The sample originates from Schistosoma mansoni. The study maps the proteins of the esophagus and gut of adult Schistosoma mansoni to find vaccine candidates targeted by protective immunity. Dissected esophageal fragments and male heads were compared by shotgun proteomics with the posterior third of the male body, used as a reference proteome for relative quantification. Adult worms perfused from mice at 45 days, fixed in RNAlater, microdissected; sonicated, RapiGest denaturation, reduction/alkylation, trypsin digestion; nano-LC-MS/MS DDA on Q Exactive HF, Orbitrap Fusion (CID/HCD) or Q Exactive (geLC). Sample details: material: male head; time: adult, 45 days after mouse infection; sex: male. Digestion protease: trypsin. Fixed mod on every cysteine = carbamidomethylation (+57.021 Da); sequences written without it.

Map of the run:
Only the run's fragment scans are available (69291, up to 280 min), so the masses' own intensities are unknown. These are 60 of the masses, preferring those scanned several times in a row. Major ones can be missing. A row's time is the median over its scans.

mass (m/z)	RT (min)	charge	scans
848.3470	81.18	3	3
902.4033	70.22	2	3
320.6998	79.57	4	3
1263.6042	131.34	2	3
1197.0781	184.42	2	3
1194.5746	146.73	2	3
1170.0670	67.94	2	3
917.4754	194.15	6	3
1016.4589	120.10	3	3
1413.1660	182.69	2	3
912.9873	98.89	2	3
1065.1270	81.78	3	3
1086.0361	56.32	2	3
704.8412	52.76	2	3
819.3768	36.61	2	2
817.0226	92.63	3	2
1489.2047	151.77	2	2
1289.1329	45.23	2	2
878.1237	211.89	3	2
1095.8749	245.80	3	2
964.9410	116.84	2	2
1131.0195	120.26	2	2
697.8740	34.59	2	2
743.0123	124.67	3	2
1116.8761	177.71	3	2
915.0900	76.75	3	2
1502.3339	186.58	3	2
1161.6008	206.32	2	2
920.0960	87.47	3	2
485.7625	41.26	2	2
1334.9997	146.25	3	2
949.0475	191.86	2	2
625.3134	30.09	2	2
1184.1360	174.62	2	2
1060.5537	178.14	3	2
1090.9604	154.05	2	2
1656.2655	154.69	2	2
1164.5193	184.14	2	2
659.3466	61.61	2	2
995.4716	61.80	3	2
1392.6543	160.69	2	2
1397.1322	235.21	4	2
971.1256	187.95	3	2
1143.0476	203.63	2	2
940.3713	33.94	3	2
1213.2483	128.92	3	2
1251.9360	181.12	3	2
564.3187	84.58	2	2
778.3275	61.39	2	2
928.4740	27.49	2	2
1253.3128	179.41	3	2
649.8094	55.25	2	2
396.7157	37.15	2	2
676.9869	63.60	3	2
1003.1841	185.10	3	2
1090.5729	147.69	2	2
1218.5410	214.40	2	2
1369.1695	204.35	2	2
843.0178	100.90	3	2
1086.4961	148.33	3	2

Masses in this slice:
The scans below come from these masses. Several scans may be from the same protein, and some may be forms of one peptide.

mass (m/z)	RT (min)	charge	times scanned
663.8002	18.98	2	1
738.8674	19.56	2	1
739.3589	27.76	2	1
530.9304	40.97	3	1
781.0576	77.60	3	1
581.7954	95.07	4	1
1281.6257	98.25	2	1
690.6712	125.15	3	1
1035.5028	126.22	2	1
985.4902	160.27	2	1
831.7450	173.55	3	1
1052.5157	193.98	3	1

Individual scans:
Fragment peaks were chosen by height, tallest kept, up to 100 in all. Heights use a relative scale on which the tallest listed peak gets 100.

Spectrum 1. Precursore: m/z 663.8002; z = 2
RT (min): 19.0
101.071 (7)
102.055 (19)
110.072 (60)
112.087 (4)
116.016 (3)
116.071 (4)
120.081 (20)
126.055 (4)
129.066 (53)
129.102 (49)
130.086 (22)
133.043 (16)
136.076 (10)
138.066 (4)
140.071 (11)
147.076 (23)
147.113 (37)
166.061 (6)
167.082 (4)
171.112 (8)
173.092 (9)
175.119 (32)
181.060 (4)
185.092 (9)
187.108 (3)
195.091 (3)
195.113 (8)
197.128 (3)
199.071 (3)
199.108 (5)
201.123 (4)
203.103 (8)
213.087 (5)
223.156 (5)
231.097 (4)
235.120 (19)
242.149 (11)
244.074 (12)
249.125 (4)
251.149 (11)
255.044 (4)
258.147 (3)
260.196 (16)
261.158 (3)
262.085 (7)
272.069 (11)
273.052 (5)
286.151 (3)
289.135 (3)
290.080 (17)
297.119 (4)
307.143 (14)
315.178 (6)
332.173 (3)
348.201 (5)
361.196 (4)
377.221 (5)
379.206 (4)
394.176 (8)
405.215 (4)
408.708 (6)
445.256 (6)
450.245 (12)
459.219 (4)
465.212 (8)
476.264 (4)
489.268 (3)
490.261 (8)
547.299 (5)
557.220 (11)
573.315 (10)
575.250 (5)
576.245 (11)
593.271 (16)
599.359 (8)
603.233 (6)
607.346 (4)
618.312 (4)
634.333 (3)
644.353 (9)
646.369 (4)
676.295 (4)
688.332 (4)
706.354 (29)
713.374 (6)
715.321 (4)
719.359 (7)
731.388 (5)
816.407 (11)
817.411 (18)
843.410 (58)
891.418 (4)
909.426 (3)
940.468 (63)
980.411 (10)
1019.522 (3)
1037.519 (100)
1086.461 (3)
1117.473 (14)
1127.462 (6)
Suggested sequence: ECPPHLQASCK (confidence 99%)
Source protein: Protein sleepless (G4LWX6)
Explained peaks: y1 +K = 147.11 | y2 +C = 307.14 | y3 +S = 394.18 | y4 +A = 465.21 | y5 +Q = 593.27 | y6 +L = 706.35 | y7 +H = 843.41 | y8 +P = 940.47 | y9 +P = 1037.52 | b2 +EC = 290.08 | y1-H2O = 129.10 | y1-NH3 = 130.09 | y2-H2O = 289.14 | y5-NH3 = 576.25 | b2-H2O = 272.07 | b5-H2O = 603.23 | a1 = 102.06 | a2 = 262.09 | int(PP) = 195.11 | int(HL-CO) = 223.16 | int(PH) = 235.12 | int(LQ) = 242.15 | int(HL) = 251.15 | int(PPH) = 332.17 | int(PHL) = 348.20 | int(HLQ) = 379.21 | int(PPHL) = 445.26 | int(HLQA) = 450.25 | int(PHLQ) = 476.26 | int(PHLQA) = 547.30 | int(PPHLQ) = 573.32 | int(PHLQAS) = 634.33 | int(PPHLQA) = 644.35 | immonium Q = 101.07 | immonium H = 110.07 | immonium C(cam) = 133.04

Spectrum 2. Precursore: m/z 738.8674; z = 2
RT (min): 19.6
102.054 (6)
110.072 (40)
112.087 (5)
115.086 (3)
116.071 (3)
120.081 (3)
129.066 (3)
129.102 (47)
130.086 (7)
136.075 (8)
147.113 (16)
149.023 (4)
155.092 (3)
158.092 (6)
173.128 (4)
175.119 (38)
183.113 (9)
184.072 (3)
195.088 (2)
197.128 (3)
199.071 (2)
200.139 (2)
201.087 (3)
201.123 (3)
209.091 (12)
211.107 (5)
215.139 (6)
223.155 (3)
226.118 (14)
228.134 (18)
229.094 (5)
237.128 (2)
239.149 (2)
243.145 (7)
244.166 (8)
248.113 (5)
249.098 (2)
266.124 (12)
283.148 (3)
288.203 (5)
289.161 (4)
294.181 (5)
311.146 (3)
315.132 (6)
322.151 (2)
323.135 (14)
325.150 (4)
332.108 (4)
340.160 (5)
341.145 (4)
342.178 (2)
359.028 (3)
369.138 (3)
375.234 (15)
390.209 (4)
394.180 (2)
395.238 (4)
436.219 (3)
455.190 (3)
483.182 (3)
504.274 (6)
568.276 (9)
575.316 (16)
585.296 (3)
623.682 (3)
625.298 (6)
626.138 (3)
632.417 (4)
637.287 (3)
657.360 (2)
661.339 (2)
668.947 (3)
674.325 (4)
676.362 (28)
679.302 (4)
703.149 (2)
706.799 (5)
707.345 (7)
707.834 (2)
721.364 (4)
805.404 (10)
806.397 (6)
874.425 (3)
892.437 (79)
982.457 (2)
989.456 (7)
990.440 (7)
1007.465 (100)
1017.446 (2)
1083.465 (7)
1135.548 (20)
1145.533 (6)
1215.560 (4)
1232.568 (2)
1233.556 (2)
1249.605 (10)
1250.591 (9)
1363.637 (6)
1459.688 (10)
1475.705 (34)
Suggested sequence: LNNKDSETAESIR (confidence 99%)
Source protein: Putative heat shock protein 70 (Hsp70) (A0A3Q0KK62)
Explained peaks: y1 +R = 175.12 | y2 +I = 288.20 | y3 +S = 375.23 | y4 +E = 504.27 | y5 +A = 575.32 | y6 +T = 676.36 | y7 +E = 805.40 | y8 +S = 892.44 | y9 +D = 1007.47 | y10 +K = 1135.55 | y10(2+) = 568.28 | y11 +N = 1249.61 | y11(2+) = 625.30 | y12 +N = 1363.64 | b2 +LN = 228.13 | b3 +N = 342.18 | b5 +KD = 585.30 | y1-NH3 = 158.09 | y8-H2O = 874.43 | y9-H2O = 989.46 | y9-NH3 = 990.44 | y11-NH3 = 1232.57 | b2-NH3 = 211.11 | b3-NH3 = 325.15 | a2 = 200.14 | int(SI-CO) = 173.13 | int(SI-H2O) = 183.11 | int(AE) = 201.09 | int(SI) = 201.12 | int(NN) = 229.09 | int(NK) = 243.15 | int(DSE) = 332.11 | immonium E = 102.05 | immonium R-NH3 = 112.09

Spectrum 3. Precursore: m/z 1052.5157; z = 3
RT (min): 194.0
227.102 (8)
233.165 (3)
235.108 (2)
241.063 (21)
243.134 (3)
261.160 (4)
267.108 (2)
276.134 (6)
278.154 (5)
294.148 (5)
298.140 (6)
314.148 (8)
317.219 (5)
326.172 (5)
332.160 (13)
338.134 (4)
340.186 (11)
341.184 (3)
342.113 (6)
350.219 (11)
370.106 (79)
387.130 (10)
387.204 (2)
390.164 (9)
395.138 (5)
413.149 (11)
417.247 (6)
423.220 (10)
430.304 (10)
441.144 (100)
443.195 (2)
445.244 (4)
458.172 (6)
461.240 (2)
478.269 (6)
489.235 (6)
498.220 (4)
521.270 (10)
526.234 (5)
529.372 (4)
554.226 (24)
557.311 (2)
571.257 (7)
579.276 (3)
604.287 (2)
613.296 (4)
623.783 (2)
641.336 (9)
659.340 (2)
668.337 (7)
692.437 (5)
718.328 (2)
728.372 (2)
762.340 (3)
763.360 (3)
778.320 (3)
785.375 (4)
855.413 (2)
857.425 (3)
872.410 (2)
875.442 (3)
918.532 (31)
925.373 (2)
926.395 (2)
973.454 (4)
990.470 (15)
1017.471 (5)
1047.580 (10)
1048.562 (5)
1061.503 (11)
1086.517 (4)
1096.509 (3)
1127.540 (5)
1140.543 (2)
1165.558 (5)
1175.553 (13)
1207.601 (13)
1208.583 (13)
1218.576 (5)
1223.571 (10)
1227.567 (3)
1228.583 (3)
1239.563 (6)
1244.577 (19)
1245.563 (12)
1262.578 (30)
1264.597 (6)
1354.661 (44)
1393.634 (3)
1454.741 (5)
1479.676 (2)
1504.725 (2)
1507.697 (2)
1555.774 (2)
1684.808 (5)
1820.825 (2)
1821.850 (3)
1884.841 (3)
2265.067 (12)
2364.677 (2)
Suggested sequence: VLHYQSFDANSPLETVFCEPEYVLGLK (confidence 99%)
Source protein: Acyl-coenzyme A thioesterase 8 (A0A5K4F0G6)
Explained peaks: y3 +GLK = 317.22 | y4 +L = 430.30 | y5 +V = 529.37 | y6 +Y = 692.44 | y8 +PE = 918.53 | y9 +E = 1047.58 | y10 +C = 1207.60 | y11 +F = 1354.66 | b3 +VLH = 350.22 | b5 +YQ = 641.34 | b6 +S = 728.37 | b7 +F = 875.44 | b8 +D = 990.47 | b9 +A = 1061.50 | b10 +N = 1175.55 | b11 +S = 1262.58 | b7-H2O = 857.43 | b8-NH3 = 973.45 | b10-H2O(2+) = 579.28 | b11-H2O = 1244.58 | b11-NH3 = 1245.56 | b15-H2O = 1684.81 | b21-H2O(2+) = 1223.57 | int(PLE) = 340.19 | int(CEP) = 387.13 | int(PEY) = 390.16 | int(PEYV) = 489.24 | int(YQSF) = 526.23 | int(PEYVLG) = 659.34

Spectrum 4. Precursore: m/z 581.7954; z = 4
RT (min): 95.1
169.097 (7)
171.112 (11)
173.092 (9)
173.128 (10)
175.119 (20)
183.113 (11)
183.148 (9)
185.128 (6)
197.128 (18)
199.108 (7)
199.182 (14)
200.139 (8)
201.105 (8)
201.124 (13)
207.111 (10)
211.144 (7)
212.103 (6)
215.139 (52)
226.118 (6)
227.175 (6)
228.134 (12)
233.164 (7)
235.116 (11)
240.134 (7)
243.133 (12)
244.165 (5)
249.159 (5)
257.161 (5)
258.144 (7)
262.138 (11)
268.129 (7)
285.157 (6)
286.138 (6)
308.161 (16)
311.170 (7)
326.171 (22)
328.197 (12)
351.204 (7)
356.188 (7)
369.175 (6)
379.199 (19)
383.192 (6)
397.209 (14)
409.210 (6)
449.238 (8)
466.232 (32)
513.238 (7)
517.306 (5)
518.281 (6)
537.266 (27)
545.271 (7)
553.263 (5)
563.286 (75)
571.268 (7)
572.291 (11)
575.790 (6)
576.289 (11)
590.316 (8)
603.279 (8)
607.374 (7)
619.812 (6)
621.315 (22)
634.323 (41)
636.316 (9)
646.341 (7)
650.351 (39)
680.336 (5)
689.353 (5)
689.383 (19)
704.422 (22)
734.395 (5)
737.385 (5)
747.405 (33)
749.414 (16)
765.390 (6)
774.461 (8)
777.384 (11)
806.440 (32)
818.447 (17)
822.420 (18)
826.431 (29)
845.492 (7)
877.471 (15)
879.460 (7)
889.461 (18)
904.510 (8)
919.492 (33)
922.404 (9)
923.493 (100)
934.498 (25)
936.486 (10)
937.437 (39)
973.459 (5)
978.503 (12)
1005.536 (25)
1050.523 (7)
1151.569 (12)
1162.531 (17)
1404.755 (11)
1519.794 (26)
Suggested sequence: TPEKDPASFLSPMPHVQSVEK (confidence 90%)
Source protein: Acyl-coenzyme A thioesterase 8 (A0A5K4F0G6)
Explained peaks: y5 = 590.32 | y6 +V = 689.38 | y7 +H = 826.43 | y8 +P = 923.49 | y10 +PM = 1151.57 | y10(2+) = 576.29 | y11(2+) +S = 619.81 | b2 +TP = 199.11 | b5 +EKD = 571.27 | b5(2+) = 286.14 | b9 = 973.46 | y2-H2O = 258.14 | b5-H2O = 553.26 | a2 = 171.11
Likely co-fragmented peptide: GVAGAGVLAGFDK, charge 2, m/z 581.31; its peaks: b3 = 228.13 | y2 = 262.14 | b4 = 285.16 | y3 = 409.21 | y4 = 466.23 | y5 = 537.27 | y6 = 650.35 | y7 = 749.41 | y8 = 806.44 | y9 = 877.47 | y10 = 934.50 | y11 = 1005.54

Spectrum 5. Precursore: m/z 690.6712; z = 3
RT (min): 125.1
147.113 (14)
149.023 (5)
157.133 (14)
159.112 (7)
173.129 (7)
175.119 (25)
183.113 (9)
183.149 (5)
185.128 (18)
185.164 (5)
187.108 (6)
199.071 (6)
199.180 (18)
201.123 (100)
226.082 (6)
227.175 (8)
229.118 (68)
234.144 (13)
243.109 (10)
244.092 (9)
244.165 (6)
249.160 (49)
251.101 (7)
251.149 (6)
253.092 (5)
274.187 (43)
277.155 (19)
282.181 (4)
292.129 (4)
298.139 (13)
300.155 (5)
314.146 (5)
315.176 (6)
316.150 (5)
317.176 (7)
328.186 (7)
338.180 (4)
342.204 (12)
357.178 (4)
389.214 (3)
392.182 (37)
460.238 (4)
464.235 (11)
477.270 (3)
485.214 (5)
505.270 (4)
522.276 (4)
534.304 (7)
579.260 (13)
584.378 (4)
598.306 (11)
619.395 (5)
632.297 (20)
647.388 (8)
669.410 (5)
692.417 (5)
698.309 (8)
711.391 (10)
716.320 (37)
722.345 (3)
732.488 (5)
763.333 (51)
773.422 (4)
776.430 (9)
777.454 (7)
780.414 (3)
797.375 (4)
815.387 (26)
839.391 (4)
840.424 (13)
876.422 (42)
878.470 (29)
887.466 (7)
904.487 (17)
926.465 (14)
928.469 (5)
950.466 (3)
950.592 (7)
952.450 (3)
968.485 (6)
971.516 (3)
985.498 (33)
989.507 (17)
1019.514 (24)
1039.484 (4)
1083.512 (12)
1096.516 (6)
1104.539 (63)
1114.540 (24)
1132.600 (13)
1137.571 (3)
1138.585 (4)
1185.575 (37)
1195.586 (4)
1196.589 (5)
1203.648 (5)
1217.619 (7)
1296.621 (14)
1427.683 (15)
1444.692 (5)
Suggested sequence: DLVESVNQAEGIVHDTESK (confidence 99%)
Source protein: Putative heat shock protein 70 (Hsp70) (A0A3Q0KK62)
Explained peaks: y1 +K = 147.11 | y2 +S = 234.14 | y4 +TE = 464.24 | y5 +D = 579.26 | y6 +H = 716.32 | y7 +V = 815.39 | y8 +I = 928.47 | y9 +G = 985.50 | y10 +E = 1114.54 | y11 +A = 1185.58 | y13 +NQ = 1427.68 | b2 +DL = 229.12 | b3 +V = 328.19 | y6-H2O = 698.31 | y7-H2O = 797.38 | y10-H2O = 1096.52 | a2 = 201.12 | int(VES-H2O) = 298.14 | int(EGI) = 300.16 | int(NQA) = 314.15 | int(VES) = 316.15 | int(LVE) = 342.20
Likely co-fragmented peptide: YLDLLMNEDVR, charge 2, m/z 690.84; its peaks: y1 = 175.12 | y2 = 274.19 | b2 = 277.16 | y3 = 389.21 | b3 = 392.18 | y5 = 632.30 | y6 = 763.33 | y7 = 876.42 | y8 = 989.51 | y9 = 1104.54 | y10 = 1217.62

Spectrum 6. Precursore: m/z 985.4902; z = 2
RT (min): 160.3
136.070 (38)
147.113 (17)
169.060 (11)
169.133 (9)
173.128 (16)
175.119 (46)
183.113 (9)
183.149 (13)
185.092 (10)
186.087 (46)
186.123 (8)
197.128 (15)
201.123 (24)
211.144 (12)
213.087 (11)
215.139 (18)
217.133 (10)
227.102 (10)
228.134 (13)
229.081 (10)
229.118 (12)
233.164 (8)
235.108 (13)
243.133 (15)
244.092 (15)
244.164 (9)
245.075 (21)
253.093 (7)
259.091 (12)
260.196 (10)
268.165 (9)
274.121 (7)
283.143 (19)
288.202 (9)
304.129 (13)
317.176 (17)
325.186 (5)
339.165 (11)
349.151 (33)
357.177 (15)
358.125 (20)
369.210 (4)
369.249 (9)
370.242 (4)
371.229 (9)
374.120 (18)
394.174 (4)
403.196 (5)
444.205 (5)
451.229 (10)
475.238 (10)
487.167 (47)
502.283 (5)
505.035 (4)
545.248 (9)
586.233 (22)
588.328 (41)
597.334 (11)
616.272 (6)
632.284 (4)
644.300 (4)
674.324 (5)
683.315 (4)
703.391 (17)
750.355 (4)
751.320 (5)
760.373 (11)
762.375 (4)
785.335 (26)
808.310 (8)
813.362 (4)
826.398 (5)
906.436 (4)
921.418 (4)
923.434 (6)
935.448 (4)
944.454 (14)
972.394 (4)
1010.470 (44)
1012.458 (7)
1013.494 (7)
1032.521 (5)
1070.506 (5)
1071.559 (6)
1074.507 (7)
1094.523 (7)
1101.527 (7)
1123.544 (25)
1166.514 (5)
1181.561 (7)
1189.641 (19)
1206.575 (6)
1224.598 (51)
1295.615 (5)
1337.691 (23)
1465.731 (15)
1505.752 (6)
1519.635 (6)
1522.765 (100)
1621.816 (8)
Suggested sequence: ANYVGGALTLSYGDIWNR (confidence 99%)
Source protein: Acyl-coenzyme A thioesterase 8 (A0A5K4F0G6)
Explained peaks: y1 +R = 175.12 | y3 +WN = 475.24 | y4 +I = 588.33 | y6 +GD = 760.37 | y7 +Y = 923.43 | y8 +S = 1010.47 | y9 +L = 1123.54 | y10 +T = 1224.60 | y11 +L = 1337.69 | y13 +GA = 1465.73 | y14 +G = 1522.77 | y15 +V = 1621.82 | b2 +AN = 186.09 | b3 +Y = 349.15 | y10-H2O = 1206.58 | y14-NH3 = 1505.75 | b2-NH3 = 169.06 | b7-NH3 = 616.27

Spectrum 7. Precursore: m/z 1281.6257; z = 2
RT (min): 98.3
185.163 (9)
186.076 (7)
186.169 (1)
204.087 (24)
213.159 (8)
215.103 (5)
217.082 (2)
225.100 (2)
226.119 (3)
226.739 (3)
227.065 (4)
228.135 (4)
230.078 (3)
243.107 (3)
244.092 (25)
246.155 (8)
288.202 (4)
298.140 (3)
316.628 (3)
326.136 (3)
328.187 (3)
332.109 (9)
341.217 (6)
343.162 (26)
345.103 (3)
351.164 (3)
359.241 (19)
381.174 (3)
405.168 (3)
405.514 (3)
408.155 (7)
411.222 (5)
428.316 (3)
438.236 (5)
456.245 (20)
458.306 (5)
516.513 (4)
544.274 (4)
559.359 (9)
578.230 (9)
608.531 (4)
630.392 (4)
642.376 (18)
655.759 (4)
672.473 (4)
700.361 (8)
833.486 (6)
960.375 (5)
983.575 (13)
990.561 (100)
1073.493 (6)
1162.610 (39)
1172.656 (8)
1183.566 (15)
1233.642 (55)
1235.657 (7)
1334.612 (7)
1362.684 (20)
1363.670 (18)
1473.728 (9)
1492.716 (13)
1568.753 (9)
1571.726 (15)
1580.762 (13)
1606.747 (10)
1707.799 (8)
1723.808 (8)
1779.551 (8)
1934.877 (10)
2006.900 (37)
Suggested sequence: EVNRKAEEMQNQVDSMLNSLAR (confidence 30%); else LNEVDKEMNSINNVDGEERSLR selected as M+1 (confidence 10%); else other (confidence 60%)
Another sequence also explains some of the peaks.
Source protein: Structural maintenance of chromosomes protein (G4VHB4), if the peptide is right
Explained peaks (best match): y2 +AR = 246.16 | y3 +L = 359.24 | y11 = 1233.64 | y14 +MQN = 1606.75 | b3 +EVN = 343.16 | b3-NH3 = 326.14

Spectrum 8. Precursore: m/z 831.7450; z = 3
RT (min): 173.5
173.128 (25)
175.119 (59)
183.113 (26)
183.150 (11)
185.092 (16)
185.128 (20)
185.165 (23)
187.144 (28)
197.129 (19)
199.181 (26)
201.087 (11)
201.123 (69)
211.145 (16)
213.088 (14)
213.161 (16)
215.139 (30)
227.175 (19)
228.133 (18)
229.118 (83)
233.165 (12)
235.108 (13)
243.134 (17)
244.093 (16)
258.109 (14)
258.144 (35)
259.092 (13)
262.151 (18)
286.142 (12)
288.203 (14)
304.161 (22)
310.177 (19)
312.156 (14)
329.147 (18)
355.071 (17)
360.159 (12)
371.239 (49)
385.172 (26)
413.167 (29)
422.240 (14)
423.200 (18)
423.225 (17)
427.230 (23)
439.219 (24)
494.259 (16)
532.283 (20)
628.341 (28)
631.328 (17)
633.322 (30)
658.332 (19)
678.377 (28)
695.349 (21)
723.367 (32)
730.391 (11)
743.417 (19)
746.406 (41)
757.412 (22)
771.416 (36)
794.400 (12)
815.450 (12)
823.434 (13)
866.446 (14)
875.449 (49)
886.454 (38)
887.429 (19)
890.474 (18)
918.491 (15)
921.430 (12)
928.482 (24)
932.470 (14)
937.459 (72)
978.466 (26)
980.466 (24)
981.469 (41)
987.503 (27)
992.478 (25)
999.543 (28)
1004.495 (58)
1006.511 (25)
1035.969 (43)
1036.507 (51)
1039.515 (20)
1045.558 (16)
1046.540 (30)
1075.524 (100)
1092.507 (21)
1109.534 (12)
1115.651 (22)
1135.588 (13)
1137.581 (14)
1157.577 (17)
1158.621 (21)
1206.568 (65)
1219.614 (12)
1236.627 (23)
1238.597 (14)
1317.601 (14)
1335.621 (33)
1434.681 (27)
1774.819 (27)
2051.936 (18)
Suggested sequence: no confident match

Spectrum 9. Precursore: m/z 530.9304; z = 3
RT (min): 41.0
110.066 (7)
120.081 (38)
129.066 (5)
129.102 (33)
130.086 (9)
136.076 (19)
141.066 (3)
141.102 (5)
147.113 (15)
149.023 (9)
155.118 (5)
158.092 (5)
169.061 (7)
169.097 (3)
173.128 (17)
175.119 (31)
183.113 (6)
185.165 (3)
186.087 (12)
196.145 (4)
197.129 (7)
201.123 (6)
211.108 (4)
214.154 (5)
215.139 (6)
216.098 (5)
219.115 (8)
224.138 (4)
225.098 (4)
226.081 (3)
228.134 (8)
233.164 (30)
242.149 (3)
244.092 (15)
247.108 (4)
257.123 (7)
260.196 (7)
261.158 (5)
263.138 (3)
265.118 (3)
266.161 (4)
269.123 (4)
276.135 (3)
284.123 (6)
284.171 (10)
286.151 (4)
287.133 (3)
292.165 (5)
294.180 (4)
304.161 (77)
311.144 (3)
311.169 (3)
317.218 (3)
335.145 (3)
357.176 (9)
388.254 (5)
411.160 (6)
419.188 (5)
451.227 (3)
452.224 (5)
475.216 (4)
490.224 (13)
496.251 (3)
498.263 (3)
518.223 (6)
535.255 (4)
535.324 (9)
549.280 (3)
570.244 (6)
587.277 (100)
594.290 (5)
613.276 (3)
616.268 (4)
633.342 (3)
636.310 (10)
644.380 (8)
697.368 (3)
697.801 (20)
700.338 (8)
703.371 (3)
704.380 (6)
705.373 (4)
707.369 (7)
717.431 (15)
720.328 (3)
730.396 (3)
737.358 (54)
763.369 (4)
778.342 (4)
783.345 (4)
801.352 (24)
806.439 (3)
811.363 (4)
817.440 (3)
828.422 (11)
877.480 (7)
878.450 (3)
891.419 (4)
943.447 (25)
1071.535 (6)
Suggested sequence: INEYKDQLPADER (confidence 99%)
Source protein: Putative heat shock protein 70 (Hsp70) (A0A3Q0KK62)
Explained peaks: y1 +R = 175.12 | y2 +E = 304.16 | y3 +D = 419.19 | y4 +A = 490.22 | y5 +P = 587.28 | y7 +QL = 828.42 | y8 +D = 943.45 | y9 +K = 1071.54 | b2 +IN = 228.13 | b3 +E = 357.18 | b7 = 891.42 | y1-NH3 = 158.09 | y2-H2O = 286.15 | y2-NH3 = 287.13 | b2-NH3 = 211.11 | int(PAD) = 284.12 | immonium Y = 136.08

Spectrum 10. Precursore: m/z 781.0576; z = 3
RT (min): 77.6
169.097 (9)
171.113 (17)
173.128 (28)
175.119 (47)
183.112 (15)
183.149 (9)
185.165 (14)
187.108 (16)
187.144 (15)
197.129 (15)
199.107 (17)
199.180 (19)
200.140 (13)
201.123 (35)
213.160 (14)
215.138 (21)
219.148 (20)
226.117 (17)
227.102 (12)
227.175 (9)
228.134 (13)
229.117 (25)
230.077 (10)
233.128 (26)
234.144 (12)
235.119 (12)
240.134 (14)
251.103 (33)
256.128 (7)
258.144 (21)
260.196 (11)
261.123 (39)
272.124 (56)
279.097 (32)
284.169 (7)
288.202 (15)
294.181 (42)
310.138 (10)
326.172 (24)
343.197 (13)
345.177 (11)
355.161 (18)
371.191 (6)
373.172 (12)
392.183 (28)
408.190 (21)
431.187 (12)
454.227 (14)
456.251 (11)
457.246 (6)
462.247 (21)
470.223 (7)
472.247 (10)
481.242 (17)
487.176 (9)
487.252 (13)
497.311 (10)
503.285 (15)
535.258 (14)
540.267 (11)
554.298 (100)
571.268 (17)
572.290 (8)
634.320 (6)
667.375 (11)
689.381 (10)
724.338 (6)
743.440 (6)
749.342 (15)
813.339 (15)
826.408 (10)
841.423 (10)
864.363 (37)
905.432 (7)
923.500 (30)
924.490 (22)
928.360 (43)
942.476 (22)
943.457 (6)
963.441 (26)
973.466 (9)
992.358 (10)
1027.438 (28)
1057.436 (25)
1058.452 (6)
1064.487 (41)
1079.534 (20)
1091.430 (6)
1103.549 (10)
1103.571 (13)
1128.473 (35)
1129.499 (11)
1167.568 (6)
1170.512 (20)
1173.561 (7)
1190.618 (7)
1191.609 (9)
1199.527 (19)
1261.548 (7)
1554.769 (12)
Suggested sequence: TPEKDPASFLSPM(ox)PHVQSVEK selected as M+1 (confidence 55%); else other (confidence 45%)
Source protein: Acyl-coenzyme A thioesterase 8 (A0A5K4F0G6), if the peptide is right
Explained peaks: y4 = 462.25 | y6 +VQ = 689.38 | y8 +PH = 923.50 | y10 +PM(ox) = 1167.57 | b2 +TP = 199.11 | b4 +EK = 456.25 | b5 +D = 571.27 | b8 +PAS = 826.41 | b9 +F = 973.47 | b11 +LS = 1173.56 | y2-H2O = 258.14 | y11-CH4SO = 1190.62 | b3-H2O = 310.14 | b10-NH3(2+) = 535.26 | b14-NH3(2+) = 749.34 | a2 = 171.11

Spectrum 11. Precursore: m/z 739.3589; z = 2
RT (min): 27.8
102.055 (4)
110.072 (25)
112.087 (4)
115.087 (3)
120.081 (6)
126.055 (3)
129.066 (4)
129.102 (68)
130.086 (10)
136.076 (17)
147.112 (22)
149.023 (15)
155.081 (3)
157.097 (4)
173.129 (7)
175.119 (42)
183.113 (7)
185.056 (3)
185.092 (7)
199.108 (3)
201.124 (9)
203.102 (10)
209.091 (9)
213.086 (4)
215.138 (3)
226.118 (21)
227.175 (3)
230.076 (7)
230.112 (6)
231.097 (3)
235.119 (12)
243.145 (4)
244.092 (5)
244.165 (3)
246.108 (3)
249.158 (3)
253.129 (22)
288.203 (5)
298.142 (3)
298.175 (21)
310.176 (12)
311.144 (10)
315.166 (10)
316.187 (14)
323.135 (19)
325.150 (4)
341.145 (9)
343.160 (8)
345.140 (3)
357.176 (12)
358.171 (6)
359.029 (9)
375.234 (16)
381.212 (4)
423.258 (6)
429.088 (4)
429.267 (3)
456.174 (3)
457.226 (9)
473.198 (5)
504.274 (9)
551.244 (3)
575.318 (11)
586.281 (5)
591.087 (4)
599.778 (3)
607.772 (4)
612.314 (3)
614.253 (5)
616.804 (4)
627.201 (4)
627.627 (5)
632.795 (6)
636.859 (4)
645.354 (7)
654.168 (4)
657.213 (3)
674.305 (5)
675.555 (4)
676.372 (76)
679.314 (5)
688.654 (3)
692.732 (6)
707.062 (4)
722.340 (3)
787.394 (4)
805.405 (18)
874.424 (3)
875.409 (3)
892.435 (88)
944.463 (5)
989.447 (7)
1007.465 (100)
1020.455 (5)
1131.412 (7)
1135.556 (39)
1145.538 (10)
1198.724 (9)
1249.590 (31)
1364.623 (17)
Relative to scan 2, the neutral mass is about 0.98 Da heavier. Shared peaks include that scan's y3, y4, y5, y7, y8, y9, y10 and y11. Moved by the same mass: that scan's b3 to 343.16, b5 to 586.28, y12 to 1364.62.
Suggested sequence: LN(deam)NKDSETAESIR (confidence 90%); else LNN(deam)KDSETAESIR (confidence 5%)
These differ only in where the modification sits.
Source protein: Putative heat shock protein 70 (Hsp70) (A0A3Q0KK62)
Explained peaks (best match): y1 +R = 175.12 | y2 +I = 288.20 | y3 +S = 375.23 | y4 +E = 504.27 | y5 +A = 575.32 | y7 +ET = 805.41 | y8 +S = 892.44 | y9 +D = 1007.47 | y10 +K = 1135.56 | y11 +N = 1249.59 | y12 +N(deam) = 1364.62 | b3 +LN(deam)N = 343.16 | b5 +KD = 586.28 | y7-H2O = 787.39 | y8-H2O = 874.42 | y8-NH3 = 875.41 | y9-H2O = 989.45 | y12-NH3(2+) = 674.31 | b3-H2O = 325.15 | a2 = 201.12 | a3 = 315.17 | int(ET-CO) = 203.10 | int(ET-H2O) = 213.09 | int(N(deam)N) = 230.08 | int(ET) = 231.10 | int(NK) = 243.15 | int(N(deam)NK) = 358.17 | int(N(deam)NKD) = 473.20 | immonium E = 102.06 | immonium R-NH3 = 112.09

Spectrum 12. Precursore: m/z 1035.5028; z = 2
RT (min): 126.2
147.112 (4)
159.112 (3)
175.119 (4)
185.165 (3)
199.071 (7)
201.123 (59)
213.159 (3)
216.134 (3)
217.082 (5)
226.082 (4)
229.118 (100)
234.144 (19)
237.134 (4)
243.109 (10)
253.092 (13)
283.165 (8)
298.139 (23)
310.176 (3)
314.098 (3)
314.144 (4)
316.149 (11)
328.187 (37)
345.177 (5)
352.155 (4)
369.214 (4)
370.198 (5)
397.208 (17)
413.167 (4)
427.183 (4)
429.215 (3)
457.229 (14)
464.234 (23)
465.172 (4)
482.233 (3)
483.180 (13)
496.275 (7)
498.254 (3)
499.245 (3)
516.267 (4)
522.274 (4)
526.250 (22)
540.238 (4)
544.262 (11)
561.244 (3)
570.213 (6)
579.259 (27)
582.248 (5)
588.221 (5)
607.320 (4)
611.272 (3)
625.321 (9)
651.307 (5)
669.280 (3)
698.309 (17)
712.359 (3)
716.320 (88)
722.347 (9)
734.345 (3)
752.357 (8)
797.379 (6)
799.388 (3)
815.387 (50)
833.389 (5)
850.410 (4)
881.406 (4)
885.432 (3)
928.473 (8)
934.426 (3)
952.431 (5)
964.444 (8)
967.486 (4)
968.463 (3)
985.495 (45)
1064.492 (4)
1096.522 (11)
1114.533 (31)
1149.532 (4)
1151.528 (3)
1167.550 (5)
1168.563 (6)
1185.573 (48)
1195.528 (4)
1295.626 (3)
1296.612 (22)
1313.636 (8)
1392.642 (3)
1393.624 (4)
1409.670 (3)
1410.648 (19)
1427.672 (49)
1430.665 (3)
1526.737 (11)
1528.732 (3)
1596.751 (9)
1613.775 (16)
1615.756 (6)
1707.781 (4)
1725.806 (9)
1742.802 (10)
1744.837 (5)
The same neutral mass as scan 5, at another charge. Recurring here: that scan's y5, y6, y7, y8, y9, y10, y11 and y13.
Suggested sequence: DLVESVNQAEGIVHDTESK (confidence 99%)
Source protein: Putative heat shock protein 70 (Hsp70) (A0A3Q0KK62)
Explained peaks: y1 +K = 147.11 | y2 +S = 234.14 | y4 +TE = 464.23 | y5 +D = 579.26 | y6 +H = 716.32 | y7 +V = 815.39 | y8 +I = 928.47 | y9 +G = 985.50 | y10 +E = 1114.53 | y11 +A = 1185.57 | y12 +Q = 1313.64 | y13 +N = 1427.67 | y14 +V = 1526.74 | y15 +S = 1613.78 | y16 +E = 1742.80 | b2 +DL = 229.12 | b3 +V = 328.19 | b4 +E = 457.23 | b5 +S = 544.26 | b8 +VNQ = 885.43 | y2-H2O = 216.13 | y3-H2O = 345.18 | y5-H2O = 561.24 | y6-H2O = 698.31 | y7-H2O = 797.38 | y9-H2O = 967.49 | y9-NH3 = 968.46 | y10-H2O = 1096.52 | y11-H2O = 1167.55 | y12-H2O = 1295.63 | y12-NH3 = 1296.61 | y13-H2O = 1409.67 | y13-NH3 = 1410.65 | y15-NH3 = 1596.75 | y16-NH3 = 1725.81 | b3-H2O = 310.18 | b5-H2O = 526.25 | b6-H2O = 625.32 | a2 = 201.12 | a5 = 516.27 | int(LV-CO) = 185.17 | int(ES-H2O) = 199.07 | int(LV) = 213.16 | int(ES) = 217.08 | int(VH) = 237.13 | int(NQ) = 243.11 | int(HD) = 253.09 | int(VES-H2O) = 298.14 | int(NQA) = 314.14 | int(VES) = 316.15 | int(HDTE) = 483.18 | y11-H2O M+1 = 1168.56

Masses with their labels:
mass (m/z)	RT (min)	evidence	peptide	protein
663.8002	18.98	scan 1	ECPPHLQASCK	Protein sleepless (G4LWX6)
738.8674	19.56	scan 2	LNNKDSETAESIR	Putative heat shock protein 70 (Hsp70) (A0A3Q0KK62)
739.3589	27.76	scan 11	LN(deam)NKDSETAESIR (site uncertain)	Putative heat shock protein 70 (Hsp70) (A0A3Q0KK62)
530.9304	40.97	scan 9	INEYKDQLPADER	Putative heat shock protein 70 (Hsp70) (A0A3Q0KK62)
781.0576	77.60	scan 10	TPEKDPASFLSPM(ox)PHVQSVEK selected as M+1 (uncertain)	Acyl-coenzyme A thioesterase 8 (A0A5K4F0G6), if the peptide is right
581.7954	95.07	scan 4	TPEKDPASFLSPMPHVQSVEK	Acyl-coenzyme A thioesterase 8 (A0A5K4F0G6)
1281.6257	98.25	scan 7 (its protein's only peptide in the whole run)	EVNRKAEEMQNQVDSMLNSLAR (only a guess)	Structural maintenance of chromosomes protein (G4VHB4), if the peptide is right (rests on one peptide)
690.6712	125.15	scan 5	DLVESVNQAEGIVHDTESK	Putative heat shock protein 70 (Hsp70) (A0A3Q0KK62)
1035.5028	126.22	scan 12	DLVESVNQAEGIVHDTESK	Putative heat shock protein 70 (Hsp70) (A0A3Q0KK62)
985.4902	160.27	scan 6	ANYVGGALTLSYGDIWNR	Acyl-coenzyme A thioesterase 8 (A0A5K4F0G6)
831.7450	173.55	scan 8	unlabelled	-
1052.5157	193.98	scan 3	VLHYQSFDANSPLETVFCEPEYVLGLK	Acyl-coenzyme A thioesterase 8 (A0A5K4F0G6)

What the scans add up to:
- Scans 2, 5, 9, 11 and 12: 3 peptides of Putative heat shock protein 70 (Hsp70) (A0A3Q0KK62). These scans cover residues 554-585 and 599-611 of its 653 residues.
- Scans 3, 4 and 6: 3 peptides of Acyl-coenzyme A thioesterase 8 (A0A5K4F0G6). These scans cover residues 118-138, 162-188 and 267-284 of its 321 residues. Scan 10 may belong here too.